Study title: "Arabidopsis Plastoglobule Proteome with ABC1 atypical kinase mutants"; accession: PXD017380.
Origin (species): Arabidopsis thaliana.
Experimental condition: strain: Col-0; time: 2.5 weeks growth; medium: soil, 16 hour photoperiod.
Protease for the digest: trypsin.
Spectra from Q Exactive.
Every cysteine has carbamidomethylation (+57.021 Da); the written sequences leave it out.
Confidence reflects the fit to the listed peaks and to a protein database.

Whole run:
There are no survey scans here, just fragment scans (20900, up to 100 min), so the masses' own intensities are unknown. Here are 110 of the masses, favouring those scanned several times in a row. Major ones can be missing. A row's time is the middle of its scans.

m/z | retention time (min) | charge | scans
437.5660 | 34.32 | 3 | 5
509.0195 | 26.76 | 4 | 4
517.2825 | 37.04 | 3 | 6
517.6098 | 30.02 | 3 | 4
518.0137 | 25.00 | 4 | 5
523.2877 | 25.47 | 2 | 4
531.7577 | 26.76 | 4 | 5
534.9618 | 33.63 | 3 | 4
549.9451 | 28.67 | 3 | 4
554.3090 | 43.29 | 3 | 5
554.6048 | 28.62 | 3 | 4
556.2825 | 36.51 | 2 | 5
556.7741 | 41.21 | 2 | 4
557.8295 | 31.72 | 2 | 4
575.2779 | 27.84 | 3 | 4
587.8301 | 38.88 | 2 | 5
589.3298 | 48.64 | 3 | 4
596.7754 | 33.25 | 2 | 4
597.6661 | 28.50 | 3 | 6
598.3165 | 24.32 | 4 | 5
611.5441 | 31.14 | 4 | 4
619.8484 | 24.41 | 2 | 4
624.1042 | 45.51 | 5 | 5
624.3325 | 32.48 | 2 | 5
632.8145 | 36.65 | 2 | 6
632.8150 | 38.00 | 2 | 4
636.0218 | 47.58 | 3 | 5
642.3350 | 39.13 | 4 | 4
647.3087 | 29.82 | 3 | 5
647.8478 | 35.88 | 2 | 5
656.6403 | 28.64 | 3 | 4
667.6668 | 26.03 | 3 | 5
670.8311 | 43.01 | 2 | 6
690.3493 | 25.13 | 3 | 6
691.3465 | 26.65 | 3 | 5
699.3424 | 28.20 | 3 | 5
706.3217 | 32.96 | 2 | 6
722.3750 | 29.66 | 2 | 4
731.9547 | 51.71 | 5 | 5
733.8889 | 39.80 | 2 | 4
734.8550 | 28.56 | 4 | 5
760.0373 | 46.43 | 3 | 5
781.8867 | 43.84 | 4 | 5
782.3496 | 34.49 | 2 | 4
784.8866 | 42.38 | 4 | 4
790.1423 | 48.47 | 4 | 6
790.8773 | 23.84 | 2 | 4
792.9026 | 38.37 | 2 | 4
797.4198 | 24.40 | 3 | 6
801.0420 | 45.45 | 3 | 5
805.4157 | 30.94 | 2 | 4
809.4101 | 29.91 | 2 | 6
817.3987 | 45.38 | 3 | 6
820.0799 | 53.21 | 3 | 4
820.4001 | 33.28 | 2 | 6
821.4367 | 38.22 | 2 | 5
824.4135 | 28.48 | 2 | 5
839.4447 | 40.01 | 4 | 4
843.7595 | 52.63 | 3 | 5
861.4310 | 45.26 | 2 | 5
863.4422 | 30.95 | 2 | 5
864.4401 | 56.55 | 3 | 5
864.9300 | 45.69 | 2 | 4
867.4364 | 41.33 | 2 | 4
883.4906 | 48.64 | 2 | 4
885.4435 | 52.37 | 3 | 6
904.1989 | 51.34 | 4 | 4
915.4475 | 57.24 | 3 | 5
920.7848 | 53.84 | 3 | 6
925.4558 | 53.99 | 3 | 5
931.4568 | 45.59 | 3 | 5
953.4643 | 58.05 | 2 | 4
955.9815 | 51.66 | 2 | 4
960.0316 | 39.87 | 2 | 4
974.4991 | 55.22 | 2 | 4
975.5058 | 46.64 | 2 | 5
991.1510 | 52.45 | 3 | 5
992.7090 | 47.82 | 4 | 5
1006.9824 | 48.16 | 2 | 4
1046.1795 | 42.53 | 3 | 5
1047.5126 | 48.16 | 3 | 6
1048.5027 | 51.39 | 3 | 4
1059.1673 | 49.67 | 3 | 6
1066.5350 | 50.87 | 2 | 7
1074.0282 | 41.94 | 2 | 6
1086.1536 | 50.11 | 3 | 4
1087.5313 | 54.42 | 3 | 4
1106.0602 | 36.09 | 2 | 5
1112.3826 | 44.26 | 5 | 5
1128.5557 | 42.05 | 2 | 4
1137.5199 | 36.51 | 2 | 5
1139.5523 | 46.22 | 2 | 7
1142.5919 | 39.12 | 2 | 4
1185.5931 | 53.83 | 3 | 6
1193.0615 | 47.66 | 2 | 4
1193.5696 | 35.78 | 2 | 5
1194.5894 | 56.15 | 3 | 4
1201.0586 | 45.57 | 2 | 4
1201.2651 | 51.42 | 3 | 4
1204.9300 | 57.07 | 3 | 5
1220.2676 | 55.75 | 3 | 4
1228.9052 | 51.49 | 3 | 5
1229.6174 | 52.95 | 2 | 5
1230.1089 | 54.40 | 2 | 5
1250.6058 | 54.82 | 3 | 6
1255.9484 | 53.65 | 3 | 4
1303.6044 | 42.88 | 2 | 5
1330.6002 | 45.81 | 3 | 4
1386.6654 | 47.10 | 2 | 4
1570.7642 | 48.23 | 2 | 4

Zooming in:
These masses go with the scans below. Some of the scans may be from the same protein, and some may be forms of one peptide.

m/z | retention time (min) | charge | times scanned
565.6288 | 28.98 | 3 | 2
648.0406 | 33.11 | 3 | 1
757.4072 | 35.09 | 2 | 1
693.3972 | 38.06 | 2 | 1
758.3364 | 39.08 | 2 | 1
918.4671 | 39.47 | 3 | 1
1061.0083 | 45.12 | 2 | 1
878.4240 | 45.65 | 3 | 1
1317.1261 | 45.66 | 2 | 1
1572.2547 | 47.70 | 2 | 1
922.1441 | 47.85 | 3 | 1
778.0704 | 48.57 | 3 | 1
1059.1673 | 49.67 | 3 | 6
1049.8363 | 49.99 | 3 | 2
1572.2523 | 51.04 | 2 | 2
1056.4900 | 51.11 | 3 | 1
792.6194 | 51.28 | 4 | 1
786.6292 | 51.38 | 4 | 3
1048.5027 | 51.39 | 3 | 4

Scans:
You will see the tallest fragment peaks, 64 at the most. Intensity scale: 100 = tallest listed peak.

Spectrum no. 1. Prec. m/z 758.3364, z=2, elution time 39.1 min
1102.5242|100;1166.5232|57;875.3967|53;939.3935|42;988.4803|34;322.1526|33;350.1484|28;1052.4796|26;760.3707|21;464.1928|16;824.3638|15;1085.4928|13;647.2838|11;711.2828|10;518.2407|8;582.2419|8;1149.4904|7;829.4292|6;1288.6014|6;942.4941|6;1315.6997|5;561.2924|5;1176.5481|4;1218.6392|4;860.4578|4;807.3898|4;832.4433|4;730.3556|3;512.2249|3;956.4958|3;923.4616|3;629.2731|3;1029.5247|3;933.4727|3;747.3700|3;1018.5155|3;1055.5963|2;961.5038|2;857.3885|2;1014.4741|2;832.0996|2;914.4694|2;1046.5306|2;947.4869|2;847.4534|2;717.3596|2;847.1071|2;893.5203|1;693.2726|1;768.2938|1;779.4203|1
Peak annotations:
y2+: 322.1526
b2+: 350.1484
b3+: 464.1928
y4-CH4SO+: 518.2407
y4+: 582.2419
y5-CH4SO+: 647.2838
y5-H2O+: 693.2726
y5+: 711.2828
y6-CH4SO+: 760.3707
y6+: 824.3638
y7-CH4SO+: 875.3967
y7+: 939.3935
y8-CH4SO+: 988.4803
y8+: 1052.4796
y9-CH4SO+: 1102.5242
y9-NH3+: 1149.4904
y9+: 1166.5232
y10-CH4SO+: 1288.6014
Best match: YWNIDLEEMM(ox)R
Conf.: likely
Next best: YWNIDLEEM(ox)MR (unlikely)
Too few site-determining ions to place the modification firmly.

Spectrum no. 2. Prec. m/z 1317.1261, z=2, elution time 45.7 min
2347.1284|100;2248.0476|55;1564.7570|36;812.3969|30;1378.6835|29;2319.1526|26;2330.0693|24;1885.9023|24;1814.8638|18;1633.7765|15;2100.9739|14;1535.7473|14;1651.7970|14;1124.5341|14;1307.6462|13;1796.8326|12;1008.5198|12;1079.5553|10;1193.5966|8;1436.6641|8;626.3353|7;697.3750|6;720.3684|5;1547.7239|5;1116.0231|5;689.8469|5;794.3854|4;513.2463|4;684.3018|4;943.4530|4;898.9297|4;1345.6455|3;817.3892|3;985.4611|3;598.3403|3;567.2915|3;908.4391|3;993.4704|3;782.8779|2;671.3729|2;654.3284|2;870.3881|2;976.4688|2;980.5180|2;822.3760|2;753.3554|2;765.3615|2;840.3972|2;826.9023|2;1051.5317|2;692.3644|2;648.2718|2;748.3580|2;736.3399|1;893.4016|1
Peak annotations:
b4+: 513.2463
PVANNA internal: 567.2915
a5+: 598.3403
b5+: 626.3353
b12++: 654.3284
b13++: 689.8469
b6+: 697.3750
y7+: 748.3580
b14++: 782.8779
b7-H2O+: 794.3854
b7+: 812.3969
b15-H2O++: 817.3892
b16-H2O++: 898.9297
b17++: 943.4530
b18-NH3++: 985.4611
b9+: 1008.5198
b10+: 1079.5553
b20-NH3++: 1116.0231
b20++: 1124.5341
b11+: 1193.5966
b12+: 1307.6462
b13+: 1378.6835
b14-NH3+: 1547.7239
b14+: 1564.7570
b15-H2O+: 1633.7765
b15+: 1651.7970
b16-H2O+: 1796.8326
b16+: 1814.8638
b17+: 1885.9023
b19+: 2100.9739
b20+: 2248.0476
b21-NH3+: 2330.0693
b21+: 2347.1284
Best match: LFDHLADPVANNAWSYATNFVPGN
Conf.: confident

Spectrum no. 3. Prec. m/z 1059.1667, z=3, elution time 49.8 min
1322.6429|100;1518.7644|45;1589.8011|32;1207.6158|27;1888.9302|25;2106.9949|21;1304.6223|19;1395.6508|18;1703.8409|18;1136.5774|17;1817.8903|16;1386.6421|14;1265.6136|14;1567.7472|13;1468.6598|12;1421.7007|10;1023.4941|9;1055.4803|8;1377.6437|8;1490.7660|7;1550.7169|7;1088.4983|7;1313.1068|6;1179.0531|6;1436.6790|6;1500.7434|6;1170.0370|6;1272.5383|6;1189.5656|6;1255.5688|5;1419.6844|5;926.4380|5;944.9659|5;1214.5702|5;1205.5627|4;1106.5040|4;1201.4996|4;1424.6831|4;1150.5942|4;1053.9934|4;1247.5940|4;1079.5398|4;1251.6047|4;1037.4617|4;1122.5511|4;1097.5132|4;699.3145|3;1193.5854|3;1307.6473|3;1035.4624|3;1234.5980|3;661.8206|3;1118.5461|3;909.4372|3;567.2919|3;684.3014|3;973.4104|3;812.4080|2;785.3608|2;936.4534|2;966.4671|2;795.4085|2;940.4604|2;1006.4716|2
Against scan 2, this peptide measures about 542.24 Da heavier. Moved by the same mass, divided by the ion's charge: scan 2's b14+ to 2106.9949 (b19+ here), b14++ to 1053.9934 (b19++ here), b17++ to 1214.5702 (b22++ here), b20++ to 1395.6508 (b25++ here).
Peak annotations:
PVANNA internal: 567.2919
b12++: 661.8206
b15++: 795.4085
b17++: 909.4372
b18-NH3++: 936.4534
b18++: 944.9659
b9-NH3+: 1006.4716
b9+: 1023.4941
b19++: 1053.9934
b20++: 1097.5132
b10+: 1136.5774
b21-H2O++: 1170.0370
b21++: 1179.0531
b22-H2O++: 1205.5627
b11+: 1207.6158
b22++: 1214.5702
b12-H2O+: 1304.6223
b24-H2O++: 1313.1068
b12+: 1322.6429
b25-H2O++: 1386.6421
b25++: 1395.6508
b13+: 1419.6844
b26-NH3++: 1436.6790
a14+: 1490.7660
b14-H2O+: 1500.7434
b14+: 1518.7644
y28-H2O++: 1550.7169
b15+: 1589.8011
b16+: 1703.8409
b17+: 1817.8903
b18+: 1888.9302
b19+: 2106.9949
Best match: GPIENLFDHLADPVANNAW(diox)SYATNFVPGN
Conf.: probable

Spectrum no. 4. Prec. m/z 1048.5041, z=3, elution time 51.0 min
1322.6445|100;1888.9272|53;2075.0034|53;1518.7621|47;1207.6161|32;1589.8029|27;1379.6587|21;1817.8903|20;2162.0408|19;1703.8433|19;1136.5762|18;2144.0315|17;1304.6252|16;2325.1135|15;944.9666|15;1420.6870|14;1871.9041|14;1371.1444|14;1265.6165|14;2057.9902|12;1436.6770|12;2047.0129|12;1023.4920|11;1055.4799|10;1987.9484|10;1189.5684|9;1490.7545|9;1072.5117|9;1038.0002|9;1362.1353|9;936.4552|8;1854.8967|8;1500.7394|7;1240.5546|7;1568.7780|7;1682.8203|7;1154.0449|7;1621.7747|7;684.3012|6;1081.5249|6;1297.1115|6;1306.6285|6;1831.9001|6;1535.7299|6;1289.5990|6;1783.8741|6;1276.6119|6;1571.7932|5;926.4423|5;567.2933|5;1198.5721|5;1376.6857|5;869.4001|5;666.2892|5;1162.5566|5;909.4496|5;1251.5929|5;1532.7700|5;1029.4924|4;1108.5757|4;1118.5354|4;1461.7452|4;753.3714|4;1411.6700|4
Against scan 3, the neutral mass is about 31.99 Da lighter. Recurring here: that scan's b12+, b14+, b15+, b16+, b17+, b17++, b18+ and b18++. Shifted by that mass, divided by the ion's charge: scan 3's b19+ to 2075.0034, b19++ to 1038.0002, b20++ to 1081.5249, b22++ to 1198.5721, b25++ to 1379.6587.
Peak annotations:
PVANNA internal: 567.2933
b8-NH3+: 869.4001
b17++: 909.4496
b18-NH3++: 936.4552
b18++: 944.9666
b9+: 1023.4920
b19-NH3++: 1029.4924
b19++: 1038.0002
b20-H2O++: 1072.5117
b20++: 1081.5249
b10+: 1136.5762
b21-H2O++: 1154.0449
b22-H2O++: 1189.5684
b22++: 1198.5721
b11+: 1207.6161
y23-H2O++: 1251.5929
b24-H2O++: 1297.1115
b12-H2O+: 1304.6252
b12+: 1322.6445
b25-NH3++: 1371.1444
b25++: 1379.6587
b26-NH3++: 1420.6870
b14+: 1518.7621
b15-H2O+: 1571.7932
b15+: 1589.8029
b16+: 1703.8433
b17+: 1817.8903
b18-NH3+: 1871.9041
b18+: 1888.9272
a19+: 2047.0129
b19-NH3+: 2057.9902
b19+: 2075.0034
b20-H2O+: 2144.0315
b20+: 2162.0408
b21+: 2325.1135
Best match: GPIENLFDHLADPVANNAWSYATNFVPGN
Conf.: confident

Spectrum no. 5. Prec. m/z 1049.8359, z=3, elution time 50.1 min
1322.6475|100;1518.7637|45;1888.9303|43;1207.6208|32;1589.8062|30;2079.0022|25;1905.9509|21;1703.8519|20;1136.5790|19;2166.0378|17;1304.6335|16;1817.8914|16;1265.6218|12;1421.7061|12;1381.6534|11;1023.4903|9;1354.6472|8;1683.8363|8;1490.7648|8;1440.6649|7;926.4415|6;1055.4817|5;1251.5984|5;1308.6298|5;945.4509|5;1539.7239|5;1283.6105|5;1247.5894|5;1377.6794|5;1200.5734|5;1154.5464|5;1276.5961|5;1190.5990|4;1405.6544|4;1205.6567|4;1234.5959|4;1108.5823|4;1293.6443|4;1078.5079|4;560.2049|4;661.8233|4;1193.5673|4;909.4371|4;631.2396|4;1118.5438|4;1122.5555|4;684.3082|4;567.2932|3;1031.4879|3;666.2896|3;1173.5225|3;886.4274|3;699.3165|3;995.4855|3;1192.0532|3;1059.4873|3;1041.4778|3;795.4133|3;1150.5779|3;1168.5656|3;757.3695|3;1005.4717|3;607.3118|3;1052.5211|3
Relative to scan 4, the neutral mass is about 4.00 Da heavier. Shared peaks include scan 4's b11+, b12+, b14+, b15+, b16+, b17+, b17++ and b18+. Moved by the same mass, divided by the ion's charge: scan 4's b19+ to 2079.0022, b20+ to 2166.0378, b22++ to 1200.5734, b25++ to 1381.6534.
Peak annotations:
PVANNA internal: 567.2932
b6-NH3+: 607.3118
b12++: 661.8233
b15++: 795.4133
b8+: 886.4274
b17++: 909.4371
b9-H2O+: 1005.4717
b9+: 1023.4903
b19-NH3++: 1031.4879
a10+: 1108.5823
b10+: 1136.5790
b11-NH3+: 1190.5990
b22-NH3++: 1192.0532
b22++: 1200.5734
b11+: 1207.6208
b12-H2O+: 1304.6335
b12+: 1322.6475
b25++: 1381.6534
y26++: 1440.6649
a14+: 1490.7648
b14+: 1518.7637
b15+: 1589.8062
b16+: 1703.8519
b17+: 1817.8914
b18+: 1888.9303
b19+: 2079.0022
b20+: 2166.0378
Best match: GPIENLFDHLADPVANNAW(kyn)SYATNFVPGN
Conf.: probable

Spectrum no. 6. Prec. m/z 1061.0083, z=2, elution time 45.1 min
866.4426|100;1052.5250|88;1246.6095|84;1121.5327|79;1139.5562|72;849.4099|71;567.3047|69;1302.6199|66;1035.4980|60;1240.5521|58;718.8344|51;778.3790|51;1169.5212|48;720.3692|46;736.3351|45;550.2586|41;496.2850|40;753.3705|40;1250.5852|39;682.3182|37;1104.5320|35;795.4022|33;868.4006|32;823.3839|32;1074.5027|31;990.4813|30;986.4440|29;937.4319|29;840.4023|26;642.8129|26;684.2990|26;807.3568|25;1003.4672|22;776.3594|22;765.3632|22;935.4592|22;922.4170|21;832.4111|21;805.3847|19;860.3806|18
Compared with scan 2, this peptide measures about 512.24 Da lighter. Shifted by that mass: that scan's b9+ to 496.2850 (b5+ here), b12+ to 795.4022 (b8+ here), b13+ to 866.4426 (b9+ here), b14+ to 1052.5250 (b10+ here), b15+ to 1139.5562 (b11+ here).
Peak annotations:
b5+: 496.2850
b8-NH3+: 778.3790
b8+: 795.4022
b9-NH3+: 849.4099
b9+: 866.4426
b10-NH3+: 1035.4980
b10+: 1052.5250
b11-H2O+: 1121.5327
b11+: 1139.5562
b12+: 1302.6199
Best match: LADPVANNAWSYATNFVPGN
Conf.: probable

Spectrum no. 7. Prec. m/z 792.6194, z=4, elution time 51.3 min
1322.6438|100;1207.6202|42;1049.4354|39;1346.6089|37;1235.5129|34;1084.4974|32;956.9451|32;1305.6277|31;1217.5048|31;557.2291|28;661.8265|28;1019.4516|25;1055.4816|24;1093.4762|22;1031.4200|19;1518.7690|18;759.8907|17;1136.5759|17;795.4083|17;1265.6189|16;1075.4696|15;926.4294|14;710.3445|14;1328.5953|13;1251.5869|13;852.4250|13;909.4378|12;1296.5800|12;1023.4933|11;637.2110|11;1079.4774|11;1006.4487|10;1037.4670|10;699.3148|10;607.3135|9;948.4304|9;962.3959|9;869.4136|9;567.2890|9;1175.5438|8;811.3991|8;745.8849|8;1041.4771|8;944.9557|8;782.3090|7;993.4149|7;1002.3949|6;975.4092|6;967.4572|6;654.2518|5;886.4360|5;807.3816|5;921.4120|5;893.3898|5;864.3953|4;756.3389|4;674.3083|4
Peak annotations: no assignments
Best match: no confident match

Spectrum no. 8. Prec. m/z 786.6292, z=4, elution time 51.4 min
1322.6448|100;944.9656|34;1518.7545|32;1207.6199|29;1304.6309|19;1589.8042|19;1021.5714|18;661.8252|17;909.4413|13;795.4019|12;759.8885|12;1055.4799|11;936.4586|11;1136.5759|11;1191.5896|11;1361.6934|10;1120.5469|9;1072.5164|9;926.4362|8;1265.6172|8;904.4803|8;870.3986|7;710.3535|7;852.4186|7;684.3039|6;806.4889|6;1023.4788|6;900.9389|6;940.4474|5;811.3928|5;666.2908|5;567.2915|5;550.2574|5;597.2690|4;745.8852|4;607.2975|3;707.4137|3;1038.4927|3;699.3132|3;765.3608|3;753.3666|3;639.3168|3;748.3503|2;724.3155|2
Same neutral mass as scan 4, in a different charge state and at about the same time. The peaks in common include that scan's b9+, b10+, b11+, b12+, b14+, b15+, b17++ and b18++.
Peak annotations:
PVANNA internal: 567.2915
b6-NH3+: 607.2975
b12++: 661.8252
b13++: 710.3535
y7+: 748.3503
b14++: 759.8885
b15++: 795.4019
b16++: 852.4186
b17-NH3++: 900.9389
b17++: 909.4413
b18-NH3++: 936.4586
b18++: 944.9656
b9+: 1023.4788
b20-H2O++: 1072.5164
y21-H2O++: 1120.5469
b10+: 1136.5759
b11+: 1207.6199
b12-H2O+: 1304.6309
b12+: 1322.6448
b14+: 1518.7545
b15+: 1589.8042
Best match: GPIENLFDHLADPVANNAWSYATNFVPGN
Conf.: probable

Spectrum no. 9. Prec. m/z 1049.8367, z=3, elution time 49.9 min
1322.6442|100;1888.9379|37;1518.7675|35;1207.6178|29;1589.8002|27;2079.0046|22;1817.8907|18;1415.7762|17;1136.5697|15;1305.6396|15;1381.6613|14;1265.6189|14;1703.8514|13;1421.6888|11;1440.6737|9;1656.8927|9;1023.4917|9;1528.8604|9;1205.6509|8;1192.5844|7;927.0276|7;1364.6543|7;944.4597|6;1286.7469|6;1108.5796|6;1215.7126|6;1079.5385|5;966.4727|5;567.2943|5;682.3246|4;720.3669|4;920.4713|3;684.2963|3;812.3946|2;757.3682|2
Peak annotations:
PVANNA internal: 567.2943
b9+: 1023.4917
a10+: 1108.5796
b10+: 1136.5697
b11+: 1207.6178
b12+: 1322.6442
b25++: 1381.6613
y26++: 1440.6737
b14+: 1518.7675
b15+: 1589.8002
b16+: 1703.8514
b17+: 1817.8907
b18+: 1888.9379
b19+: 2079.0046
Best match: GPIENLFDHLADPVANNAW(kyn)SYATNFVPGN
Conf.: possible

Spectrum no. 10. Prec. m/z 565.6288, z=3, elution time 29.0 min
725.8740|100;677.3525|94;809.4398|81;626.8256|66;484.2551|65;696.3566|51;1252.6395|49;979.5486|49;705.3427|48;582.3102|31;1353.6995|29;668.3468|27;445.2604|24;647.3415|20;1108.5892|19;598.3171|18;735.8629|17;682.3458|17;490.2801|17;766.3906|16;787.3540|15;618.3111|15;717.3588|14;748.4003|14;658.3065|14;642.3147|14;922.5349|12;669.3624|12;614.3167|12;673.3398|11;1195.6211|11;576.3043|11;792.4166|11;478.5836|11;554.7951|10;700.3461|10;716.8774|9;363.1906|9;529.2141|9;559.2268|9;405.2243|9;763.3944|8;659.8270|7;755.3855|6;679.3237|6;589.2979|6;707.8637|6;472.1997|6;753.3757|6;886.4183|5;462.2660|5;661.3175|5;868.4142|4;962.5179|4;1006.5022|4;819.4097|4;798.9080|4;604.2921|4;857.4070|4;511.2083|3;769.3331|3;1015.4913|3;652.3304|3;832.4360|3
Peak annotations:
y7++: 405.2243
y4+: 445.2604
y14+++: 484.2551
y9++: 490.2801
y10++: 554.7951
y5+: 582.3102
y11-H2O++: 589.2979
y11++: 598.3171
y12-NH3++: 618.3111
y12++: 626.8256
y13-H2O++: 668.3468
y13++: 677.3525
y6-NH3+: 679.3237
y6+: 696.3566
y14-H2O++: 716.8774
y14-NH3++: 717.3588
y14++: 725.8740
y7-NH3+: 792.4166
y7+: 809.4398
b9-H2O+: 868.4142
b9+: 886.4183
y8+: 922.5349
y9-NH3+: 962.5179
y9+: 979.5486
y10+: 1108.5892
y11+: 1195.6211
y12+: 1252.6395
y13+: 1353.6995
Best match: IMPTGSEGILNHGNVR
Conf.: confident

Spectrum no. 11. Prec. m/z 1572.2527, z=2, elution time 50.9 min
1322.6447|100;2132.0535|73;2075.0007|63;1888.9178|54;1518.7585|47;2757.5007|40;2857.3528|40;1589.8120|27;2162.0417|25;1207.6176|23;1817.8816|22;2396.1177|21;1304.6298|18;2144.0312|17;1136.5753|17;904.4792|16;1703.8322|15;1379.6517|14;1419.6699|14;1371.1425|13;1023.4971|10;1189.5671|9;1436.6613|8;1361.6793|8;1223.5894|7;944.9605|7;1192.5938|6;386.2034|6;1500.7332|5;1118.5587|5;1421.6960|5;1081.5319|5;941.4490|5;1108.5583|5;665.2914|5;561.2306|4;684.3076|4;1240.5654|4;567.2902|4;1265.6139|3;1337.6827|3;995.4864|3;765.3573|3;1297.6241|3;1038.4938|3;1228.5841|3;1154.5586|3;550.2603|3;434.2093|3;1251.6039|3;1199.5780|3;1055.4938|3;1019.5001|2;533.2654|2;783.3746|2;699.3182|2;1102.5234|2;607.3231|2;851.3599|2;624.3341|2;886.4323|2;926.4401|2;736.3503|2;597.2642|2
Same neutral mass as scan 4, in a different charge state and at about the same time. Shared peaks include scan 4's b16+, b17+, b18+, b18++, b19+, b20+, b20++ and b25++.
Peak annotations:
y4+: 386.2034
y5+: 533.2654
PVANNA internal: 567.2902
b6+: 624.3341
b8+: 886.4323
b18++: 944.9605
b9+: 1023.4971
b20++: 1081.5319
b10-H2O+: 1118.5587
b10+: 1136.5753
b22-H2O++: 1189.5671
b11+: 1207.6176
b23-NH3++: 1240.5654
b12-H2O+: 1304.6298
b12+: 1322.6447
b25-NH3++: 1371.1425
b25++: 1379.6517
b13+: 1419.6699
b14-H2O+: 1500.7332
b14+: 1518.7585
b15+: 1589.8120
b16+: 1703.8322
b17+: 1817.8816
b18+: 1888.9178
b19+: 2075.0007
b20-H2O+: 2144.0312
b20+: 2162.0417
b22+: 2396.1177
b26+: 2857.3528
Best match: GPIENLFDHLADPVANNAWSYATNFVPGN
Conf.: confident

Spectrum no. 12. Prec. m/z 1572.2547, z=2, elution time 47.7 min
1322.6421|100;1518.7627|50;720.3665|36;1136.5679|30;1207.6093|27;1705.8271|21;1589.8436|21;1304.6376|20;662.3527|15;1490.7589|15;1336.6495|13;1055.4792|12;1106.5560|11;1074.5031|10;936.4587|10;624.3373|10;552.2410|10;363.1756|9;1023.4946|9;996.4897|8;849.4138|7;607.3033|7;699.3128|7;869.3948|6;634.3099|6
The same precursor as scan 11, but 3 min earlier. Shared peaks include that scan's b6+, b9+, b10+, b11+, b12+ and b14+.
Peak annotations:
b6+: 624.3373
b18-NH3++: 936.4587
b9+: 1023.4946
b10+: 1136.5679
b11+: 1207.6093
b12-H2O+: 1304.6376
b12+: 1322.6421
a14+: 1490.7589
b14+: 1518.7627
Best match: GPIENLFDHLADPVANNAWSYATNFVPGN
Conf.: possible

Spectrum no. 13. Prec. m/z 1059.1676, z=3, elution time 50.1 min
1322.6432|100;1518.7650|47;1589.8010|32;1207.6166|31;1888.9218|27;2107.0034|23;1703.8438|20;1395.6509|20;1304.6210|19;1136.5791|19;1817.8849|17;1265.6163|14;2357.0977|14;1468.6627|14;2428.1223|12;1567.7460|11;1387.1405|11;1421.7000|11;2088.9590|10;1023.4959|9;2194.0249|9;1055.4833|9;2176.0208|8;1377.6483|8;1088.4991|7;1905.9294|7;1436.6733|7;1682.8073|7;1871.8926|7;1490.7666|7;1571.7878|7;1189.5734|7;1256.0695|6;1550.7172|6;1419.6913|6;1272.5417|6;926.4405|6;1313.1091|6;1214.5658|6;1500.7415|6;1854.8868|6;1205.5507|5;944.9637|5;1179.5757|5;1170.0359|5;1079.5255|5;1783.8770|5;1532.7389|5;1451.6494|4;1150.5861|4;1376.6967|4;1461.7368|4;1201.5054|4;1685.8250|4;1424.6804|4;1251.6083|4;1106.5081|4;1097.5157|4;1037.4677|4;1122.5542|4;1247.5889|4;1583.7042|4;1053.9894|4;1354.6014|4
Same precursor as scan 3 and at about the same time. Recurring here: that scan's b17+, b18+, b18++, b19+, b19++, b20++, b22++ and b25++.
Peak annotations:
b18++: 944.9637
b9+: 1023.4959
b19++: 1053.9894
b20-H2O++: 1088.4991
b20++: 1097.5157
b10+: 1136.5791
b21-H2O++: 1170.0359
b22-H2O++: 1205.5507
b11+: 1207.6166
b22++: 1214.5658
b23-H2O++: 1256.0695
b12-H2O+: 1304.6210
b24-H2O++: 1313.1091
b12+: 1322.6432
b25-NH3++: 1387.1405
b25++: 1395.6509
b13+: 1419.6913
b26-NH3++: 1436.6733
a14+: 1490.7666
b14-H2O+: 1500.7415
b14+: 1518.7650
y28-H2O++: 1550.7172
b15-H2O+: 1571.7878
b15+: 1589.8010
b16-H2O+: 1685.8250
b16+: 1703.8438
b17+: 1817.8849
b18-NH3+: 1871.8926
b18+: 1888.9218
b19-H2O+: 2088.9590
b19+: 2107.0034
b20-H2O+: 2176.0208
b20+: 2194.0249
b21+: 2357.0977
b22+: 2428.1223
Best match: GPIENLFDHLADPVANNAW(diox)SYATNFVPGN
Conf.: probable

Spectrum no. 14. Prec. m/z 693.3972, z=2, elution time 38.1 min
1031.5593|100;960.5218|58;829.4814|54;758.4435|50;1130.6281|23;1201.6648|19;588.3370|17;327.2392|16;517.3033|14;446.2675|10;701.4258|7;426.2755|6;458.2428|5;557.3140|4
Peak annotations:
b5+: 426.2755
y4+: 446.2675
y5+: 517.3033
b6+: 557.3140
y6+: 588.3370
y7+: 701.4258
y8+: 758.4435
y9+: 829.4814
y10+: 960.5218
y11+: 1031.5593
y12+: 1130.6281
y13+: 1201.6648
Best match: LAAVAMAGLAAEGLK
Conf.: confident

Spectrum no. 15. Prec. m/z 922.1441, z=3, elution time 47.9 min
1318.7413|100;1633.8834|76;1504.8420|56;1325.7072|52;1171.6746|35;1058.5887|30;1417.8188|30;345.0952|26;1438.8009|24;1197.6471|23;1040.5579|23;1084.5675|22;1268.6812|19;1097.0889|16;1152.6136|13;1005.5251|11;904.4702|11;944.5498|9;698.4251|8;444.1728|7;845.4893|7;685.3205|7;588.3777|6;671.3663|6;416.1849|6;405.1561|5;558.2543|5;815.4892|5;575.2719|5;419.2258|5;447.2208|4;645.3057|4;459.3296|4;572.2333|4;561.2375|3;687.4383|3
Peak annotations:
b4+: 444.1728
y4+: 459.3296
b5+: 572.2333
y5+: 588.3777
b6+: 685.3205
y6+: 687.4383
y7+: 815.4892
y8+: 944.5498
y18++: 1040.5579
y9+: 1058.5887
y19++: 1097.0889
y20-NH3++: 1152.6136
y10+: 1171.6746
y11+: 1318.7413
y23++: 1325.7072
y12+: 1417.8188
y13+: 1504.8420
y14+: 1633.8834
Best match: NDDVQLADFIESVFLNEQVEAIKK
Conf.: confident

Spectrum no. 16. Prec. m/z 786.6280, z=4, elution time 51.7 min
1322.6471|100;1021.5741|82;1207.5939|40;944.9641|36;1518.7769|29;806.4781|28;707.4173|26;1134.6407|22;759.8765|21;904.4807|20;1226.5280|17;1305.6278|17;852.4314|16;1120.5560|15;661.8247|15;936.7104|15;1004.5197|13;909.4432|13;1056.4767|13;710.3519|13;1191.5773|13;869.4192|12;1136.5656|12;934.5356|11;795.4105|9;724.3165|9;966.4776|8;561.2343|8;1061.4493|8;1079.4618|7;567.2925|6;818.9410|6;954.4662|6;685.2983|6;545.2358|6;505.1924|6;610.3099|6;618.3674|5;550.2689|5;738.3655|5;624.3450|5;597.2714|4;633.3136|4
The same precursor as scan 8 and at about the same time. Shared peaks include scan 8's b12++, b13++, b14+, b14++, b15++, b16++, b17++ and b18++.
Peak annotations:
PVANNA internal: 567.2925
b6+: 624.3450
b12++: 661.8247
b13++: 710.3519
b14++: 759.8765
b15++: 795.4105
b16++: 852.4314
b8-NH3+: 869.4192
b17++: 909.4432
b18++: 944.9641
b10+: 1136.5656
b11+: 1207.5939
b12-NH3+: 1305.6278
b12+: 1322.6471
b14+: 1518.7769
Best match: GPIENLFDHLADPVANNAWSYATNFVPGN
Conf.: probable

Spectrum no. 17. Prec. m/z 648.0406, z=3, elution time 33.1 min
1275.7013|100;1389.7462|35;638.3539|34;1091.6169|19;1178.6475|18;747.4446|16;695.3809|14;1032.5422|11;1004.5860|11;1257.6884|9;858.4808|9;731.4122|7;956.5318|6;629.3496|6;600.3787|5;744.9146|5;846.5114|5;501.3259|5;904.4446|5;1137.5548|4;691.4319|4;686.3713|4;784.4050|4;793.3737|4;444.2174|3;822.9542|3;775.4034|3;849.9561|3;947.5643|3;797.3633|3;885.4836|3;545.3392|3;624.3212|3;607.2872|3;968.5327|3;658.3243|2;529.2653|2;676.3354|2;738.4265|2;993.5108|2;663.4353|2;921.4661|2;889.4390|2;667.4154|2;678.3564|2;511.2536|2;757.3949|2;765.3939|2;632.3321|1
Peak annotations:
PSSGTV internal: 529.2653
y5+: 600.3787
y12-H2O++: 629.3496
y12++: 638.3539
b7+: 667.4154
y13-H2O++: 686.3713
y13++: 695.3809
y14++: 744.9146
y6+: 747.4446
y16++: 822.9542
y7+: 846.5114
y17-NH3++: 849.9561
y17++: 858.4808
y8+: 947.5643
y9+: 1004.5860
y10+: 1091.6169
y11+: 1178.6475
y12-H2O+: 1257.6884
y12+: 1275.7013
y13+: 1389.7462
Best match: ILAGVVNPSSGTVFVEKPK
Conf.: confident

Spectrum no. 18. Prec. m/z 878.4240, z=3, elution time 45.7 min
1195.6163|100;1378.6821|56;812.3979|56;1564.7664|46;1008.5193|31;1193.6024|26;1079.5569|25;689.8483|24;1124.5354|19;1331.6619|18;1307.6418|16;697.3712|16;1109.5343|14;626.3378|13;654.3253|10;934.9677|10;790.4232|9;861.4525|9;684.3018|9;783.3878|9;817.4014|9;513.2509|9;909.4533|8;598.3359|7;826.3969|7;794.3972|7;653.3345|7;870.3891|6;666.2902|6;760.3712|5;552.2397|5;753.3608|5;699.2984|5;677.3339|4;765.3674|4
Same neutral mass as scan 2, at another charge and at about the same time. Shared peaks include scan 2's b10+, b11+, b12+, b12++, b13+, b13++, b14+ and b20++.
Peak annotations:
b4+: 513.2509
a5+: 598.3359
b5+: 626.3378
b12++: 654.3253
b13++: 689.8483
b6+: 697.3712
y21+++: 753.3608
b7-H2O+: 794.3972
b7+: 812.3979
b15-H2O++: 817.4014
b15++: 826.3969
b8+: 909.4533
b9+: 1008.5193
b10+: 1079.5569
b20++: 1124.5354
b11+: 1193.6024
b12+: 1307.6418
b13+: 1378.6821
b14+: 1564.7664
Best match: LFDHLADPVANNAWSYATNFVPGN
Conf.: confident

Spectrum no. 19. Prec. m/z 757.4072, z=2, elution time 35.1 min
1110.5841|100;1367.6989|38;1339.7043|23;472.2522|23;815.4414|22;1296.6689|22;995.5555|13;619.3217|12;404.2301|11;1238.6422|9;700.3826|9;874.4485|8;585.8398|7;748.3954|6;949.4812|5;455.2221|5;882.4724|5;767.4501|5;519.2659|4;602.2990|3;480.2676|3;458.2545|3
Peak annotations: no assignments
Best match: unassigned

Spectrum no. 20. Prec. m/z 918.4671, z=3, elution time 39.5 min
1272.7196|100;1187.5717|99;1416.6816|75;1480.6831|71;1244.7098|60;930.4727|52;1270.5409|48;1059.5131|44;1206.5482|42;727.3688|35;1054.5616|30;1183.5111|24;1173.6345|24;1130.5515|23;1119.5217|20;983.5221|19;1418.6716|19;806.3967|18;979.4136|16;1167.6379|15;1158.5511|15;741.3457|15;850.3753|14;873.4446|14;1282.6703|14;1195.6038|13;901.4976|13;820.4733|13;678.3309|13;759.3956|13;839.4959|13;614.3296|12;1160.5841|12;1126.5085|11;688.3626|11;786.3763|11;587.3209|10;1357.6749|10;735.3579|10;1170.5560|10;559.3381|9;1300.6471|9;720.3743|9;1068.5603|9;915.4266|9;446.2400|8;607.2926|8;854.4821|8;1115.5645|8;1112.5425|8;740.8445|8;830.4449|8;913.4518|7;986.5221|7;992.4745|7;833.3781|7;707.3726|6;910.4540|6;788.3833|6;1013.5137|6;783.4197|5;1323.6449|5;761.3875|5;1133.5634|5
Peak annotations:
y4+: 446.2400
y6+: 688.3626
b7+: 707.3726
y15-H2O++: 727.3688
y7+: 759.3956
y8+: 873.4446
y9-NH3+: 913.4518
y9+: 930.4727
b9+: 983.5221
b10+: 1054.5616
y10+: 1059.5131
y11-H2O+: 1112.5425
y11+: 1130.5515
b11+: 1167.6379
y12-NH3+: 1170.5560
y12+: 1187.5717
b12+: 1282.6703
y13+: 1300.6471
y14+: 1357.6749
Best match: VPVPAENIYAIDNGLGAEGNAELAAER
Conf.: confident

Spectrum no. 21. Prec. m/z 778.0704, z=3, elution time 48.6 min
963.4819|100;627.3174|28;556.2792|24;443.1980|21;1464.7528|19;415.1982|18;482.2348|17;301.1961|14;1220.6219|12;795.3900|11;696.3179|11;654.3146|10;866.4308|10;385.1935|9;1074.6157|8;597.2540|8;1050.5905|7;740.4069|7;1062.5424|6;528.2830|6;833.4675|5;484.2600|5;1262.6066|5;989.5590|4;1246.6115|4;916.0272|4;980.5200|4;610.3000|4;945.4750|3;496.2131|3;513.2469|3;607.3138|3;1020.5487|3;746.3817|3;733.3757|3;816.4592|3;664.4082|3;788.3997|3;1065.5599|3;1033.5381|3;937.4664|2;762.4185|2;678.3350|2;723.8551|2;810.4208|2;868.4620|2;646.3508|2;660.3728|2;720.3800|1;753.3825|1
Peak annotations:
a4+: 415.1982
b4+: 443.1980
a5+: 528.2830
b5+: 556.2792
y5+: 597.2540
b6+: 627.3174
y6+: 696.3179
b7+: 740.4069
y15-NH3++: 788.3997
y7+: 795.3900
y8+: 866.4308
b8+: 868.4620
y9-H2O+: 945.4750
y9+: 963.4819
y10+: 1062.5424
y12+: 1220.6219
y14+: 1464.7528
Best match: (pyro)-QPAYLALQPFGTVPAVVDGDYK
Conf.: confident

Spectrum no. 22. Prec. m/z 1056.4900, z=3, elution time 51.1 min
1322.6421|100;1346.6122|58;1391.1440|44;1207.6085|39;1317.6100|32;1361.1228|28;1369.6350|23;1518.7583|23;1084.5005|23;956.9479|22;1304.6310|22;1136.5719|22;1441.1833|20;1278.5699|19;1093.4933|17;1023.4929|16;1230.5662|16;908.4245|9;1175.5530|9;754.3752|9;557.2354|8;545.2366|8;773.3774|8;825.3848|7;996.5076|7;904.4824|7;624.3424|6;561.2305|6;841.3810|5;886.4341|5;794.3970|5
Peak annotations:
b6+: 624.3424
b7-NH3+: 754.3752
b8+: 886.4341
b18++: 956.9479
b9+: 1023.4929
b20-H2O++: 1084.5005
b20++: 1093.4933
b10+: 1136.5719
b11+: 1207.6085
b12+: 1346.6122
b26++: 1441.1833
Best match: GPIENLFDHLADPVANNAWSYATNFVPGN with an aluminium ion in place of three protons (+23.958 Da); the site is not settled
Conf.: possible

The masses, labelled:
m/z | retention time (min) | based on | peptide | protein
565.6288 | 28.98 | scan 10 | IMPTGSEGILNHGNVR | LPAT1
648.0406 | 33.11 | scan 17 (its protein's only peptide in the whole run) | ILAGVVNPSSGTVFVEKPK | ABCI10 (rests on one peptide)
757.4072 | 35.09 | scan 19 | unlabelled | -
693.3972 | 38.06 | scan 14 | LAAVAMAGLAAEGLK | hypothetical protein (A0A5S9X0A3)
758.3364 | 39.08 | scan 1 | YWNIDLEEMM(ox)R (site uncertain) | rps2
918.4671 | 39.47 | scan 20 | VPVPAENIYAIDNGLGAEGNAELAAER | PGL2
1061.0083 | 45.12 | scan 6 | LADPVANNAWSYATNFVPGN | LHCB2.1
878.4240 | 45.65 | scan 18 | LFDHLADPVANNAWSYATNFVPGN | LHCB2.1
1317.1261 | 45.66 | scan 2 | LFDHLADPVANNAWSYATNFVPGN | LHCB2.1
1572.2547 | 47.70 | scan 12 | GPIENLFDHLADPVANNAWSYATNFVPGN (uncertain) | LHCB2.1, if the peptide is right
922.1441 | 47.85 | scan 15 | NDDVQLADFIESVFLNEQVEAIKK | FER3
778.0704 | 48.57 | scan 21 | (pyro)-QPAYLALQPFGTVPAVVDGDYK | GSTF9
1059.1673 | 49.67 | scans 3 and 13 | GPIENLFDHLADPVANNAW(diox)SYATNFVPGN | LHCB2.1
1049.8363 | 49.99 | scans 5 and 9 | GPIENLFDHLADPVANNAW(kyn)SYATNFVPGN | LHCB2.1
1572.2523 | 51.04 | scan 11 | GPIENLFDHLADPVANNAWSYATNFVPGN | LHCB2.1
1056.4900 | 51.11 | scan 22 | GPIENLFDHLADPVANNAWSYATNFVPGN, carrying an aluminium ion in place of three protons (+23.958 Da) at an undetermined site (only a guess) | LHCB2.1, if the peptide is right
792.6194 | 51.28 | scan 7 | unlabelled | -
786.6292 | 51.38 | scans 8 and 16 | GPIENLFDHLADPVANNAWSYATNFVPGN | LHCB2.1
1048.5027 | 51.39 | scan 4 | GPIENLFDHLADPVANNAWSYATNFVPGN | LHCB2.1

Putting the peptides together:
- Scans 2, 3, 4, 5, 6, 8, 11, 13, 16 and 18: 3 peptides of Chlorophyll a-b binding protein 2.1, chloroplastic (LHCB2.1, Q9SHR7). These scans cover residues 237-265 of its 265 residues. Scans 9, 12 and 22 may belong here too.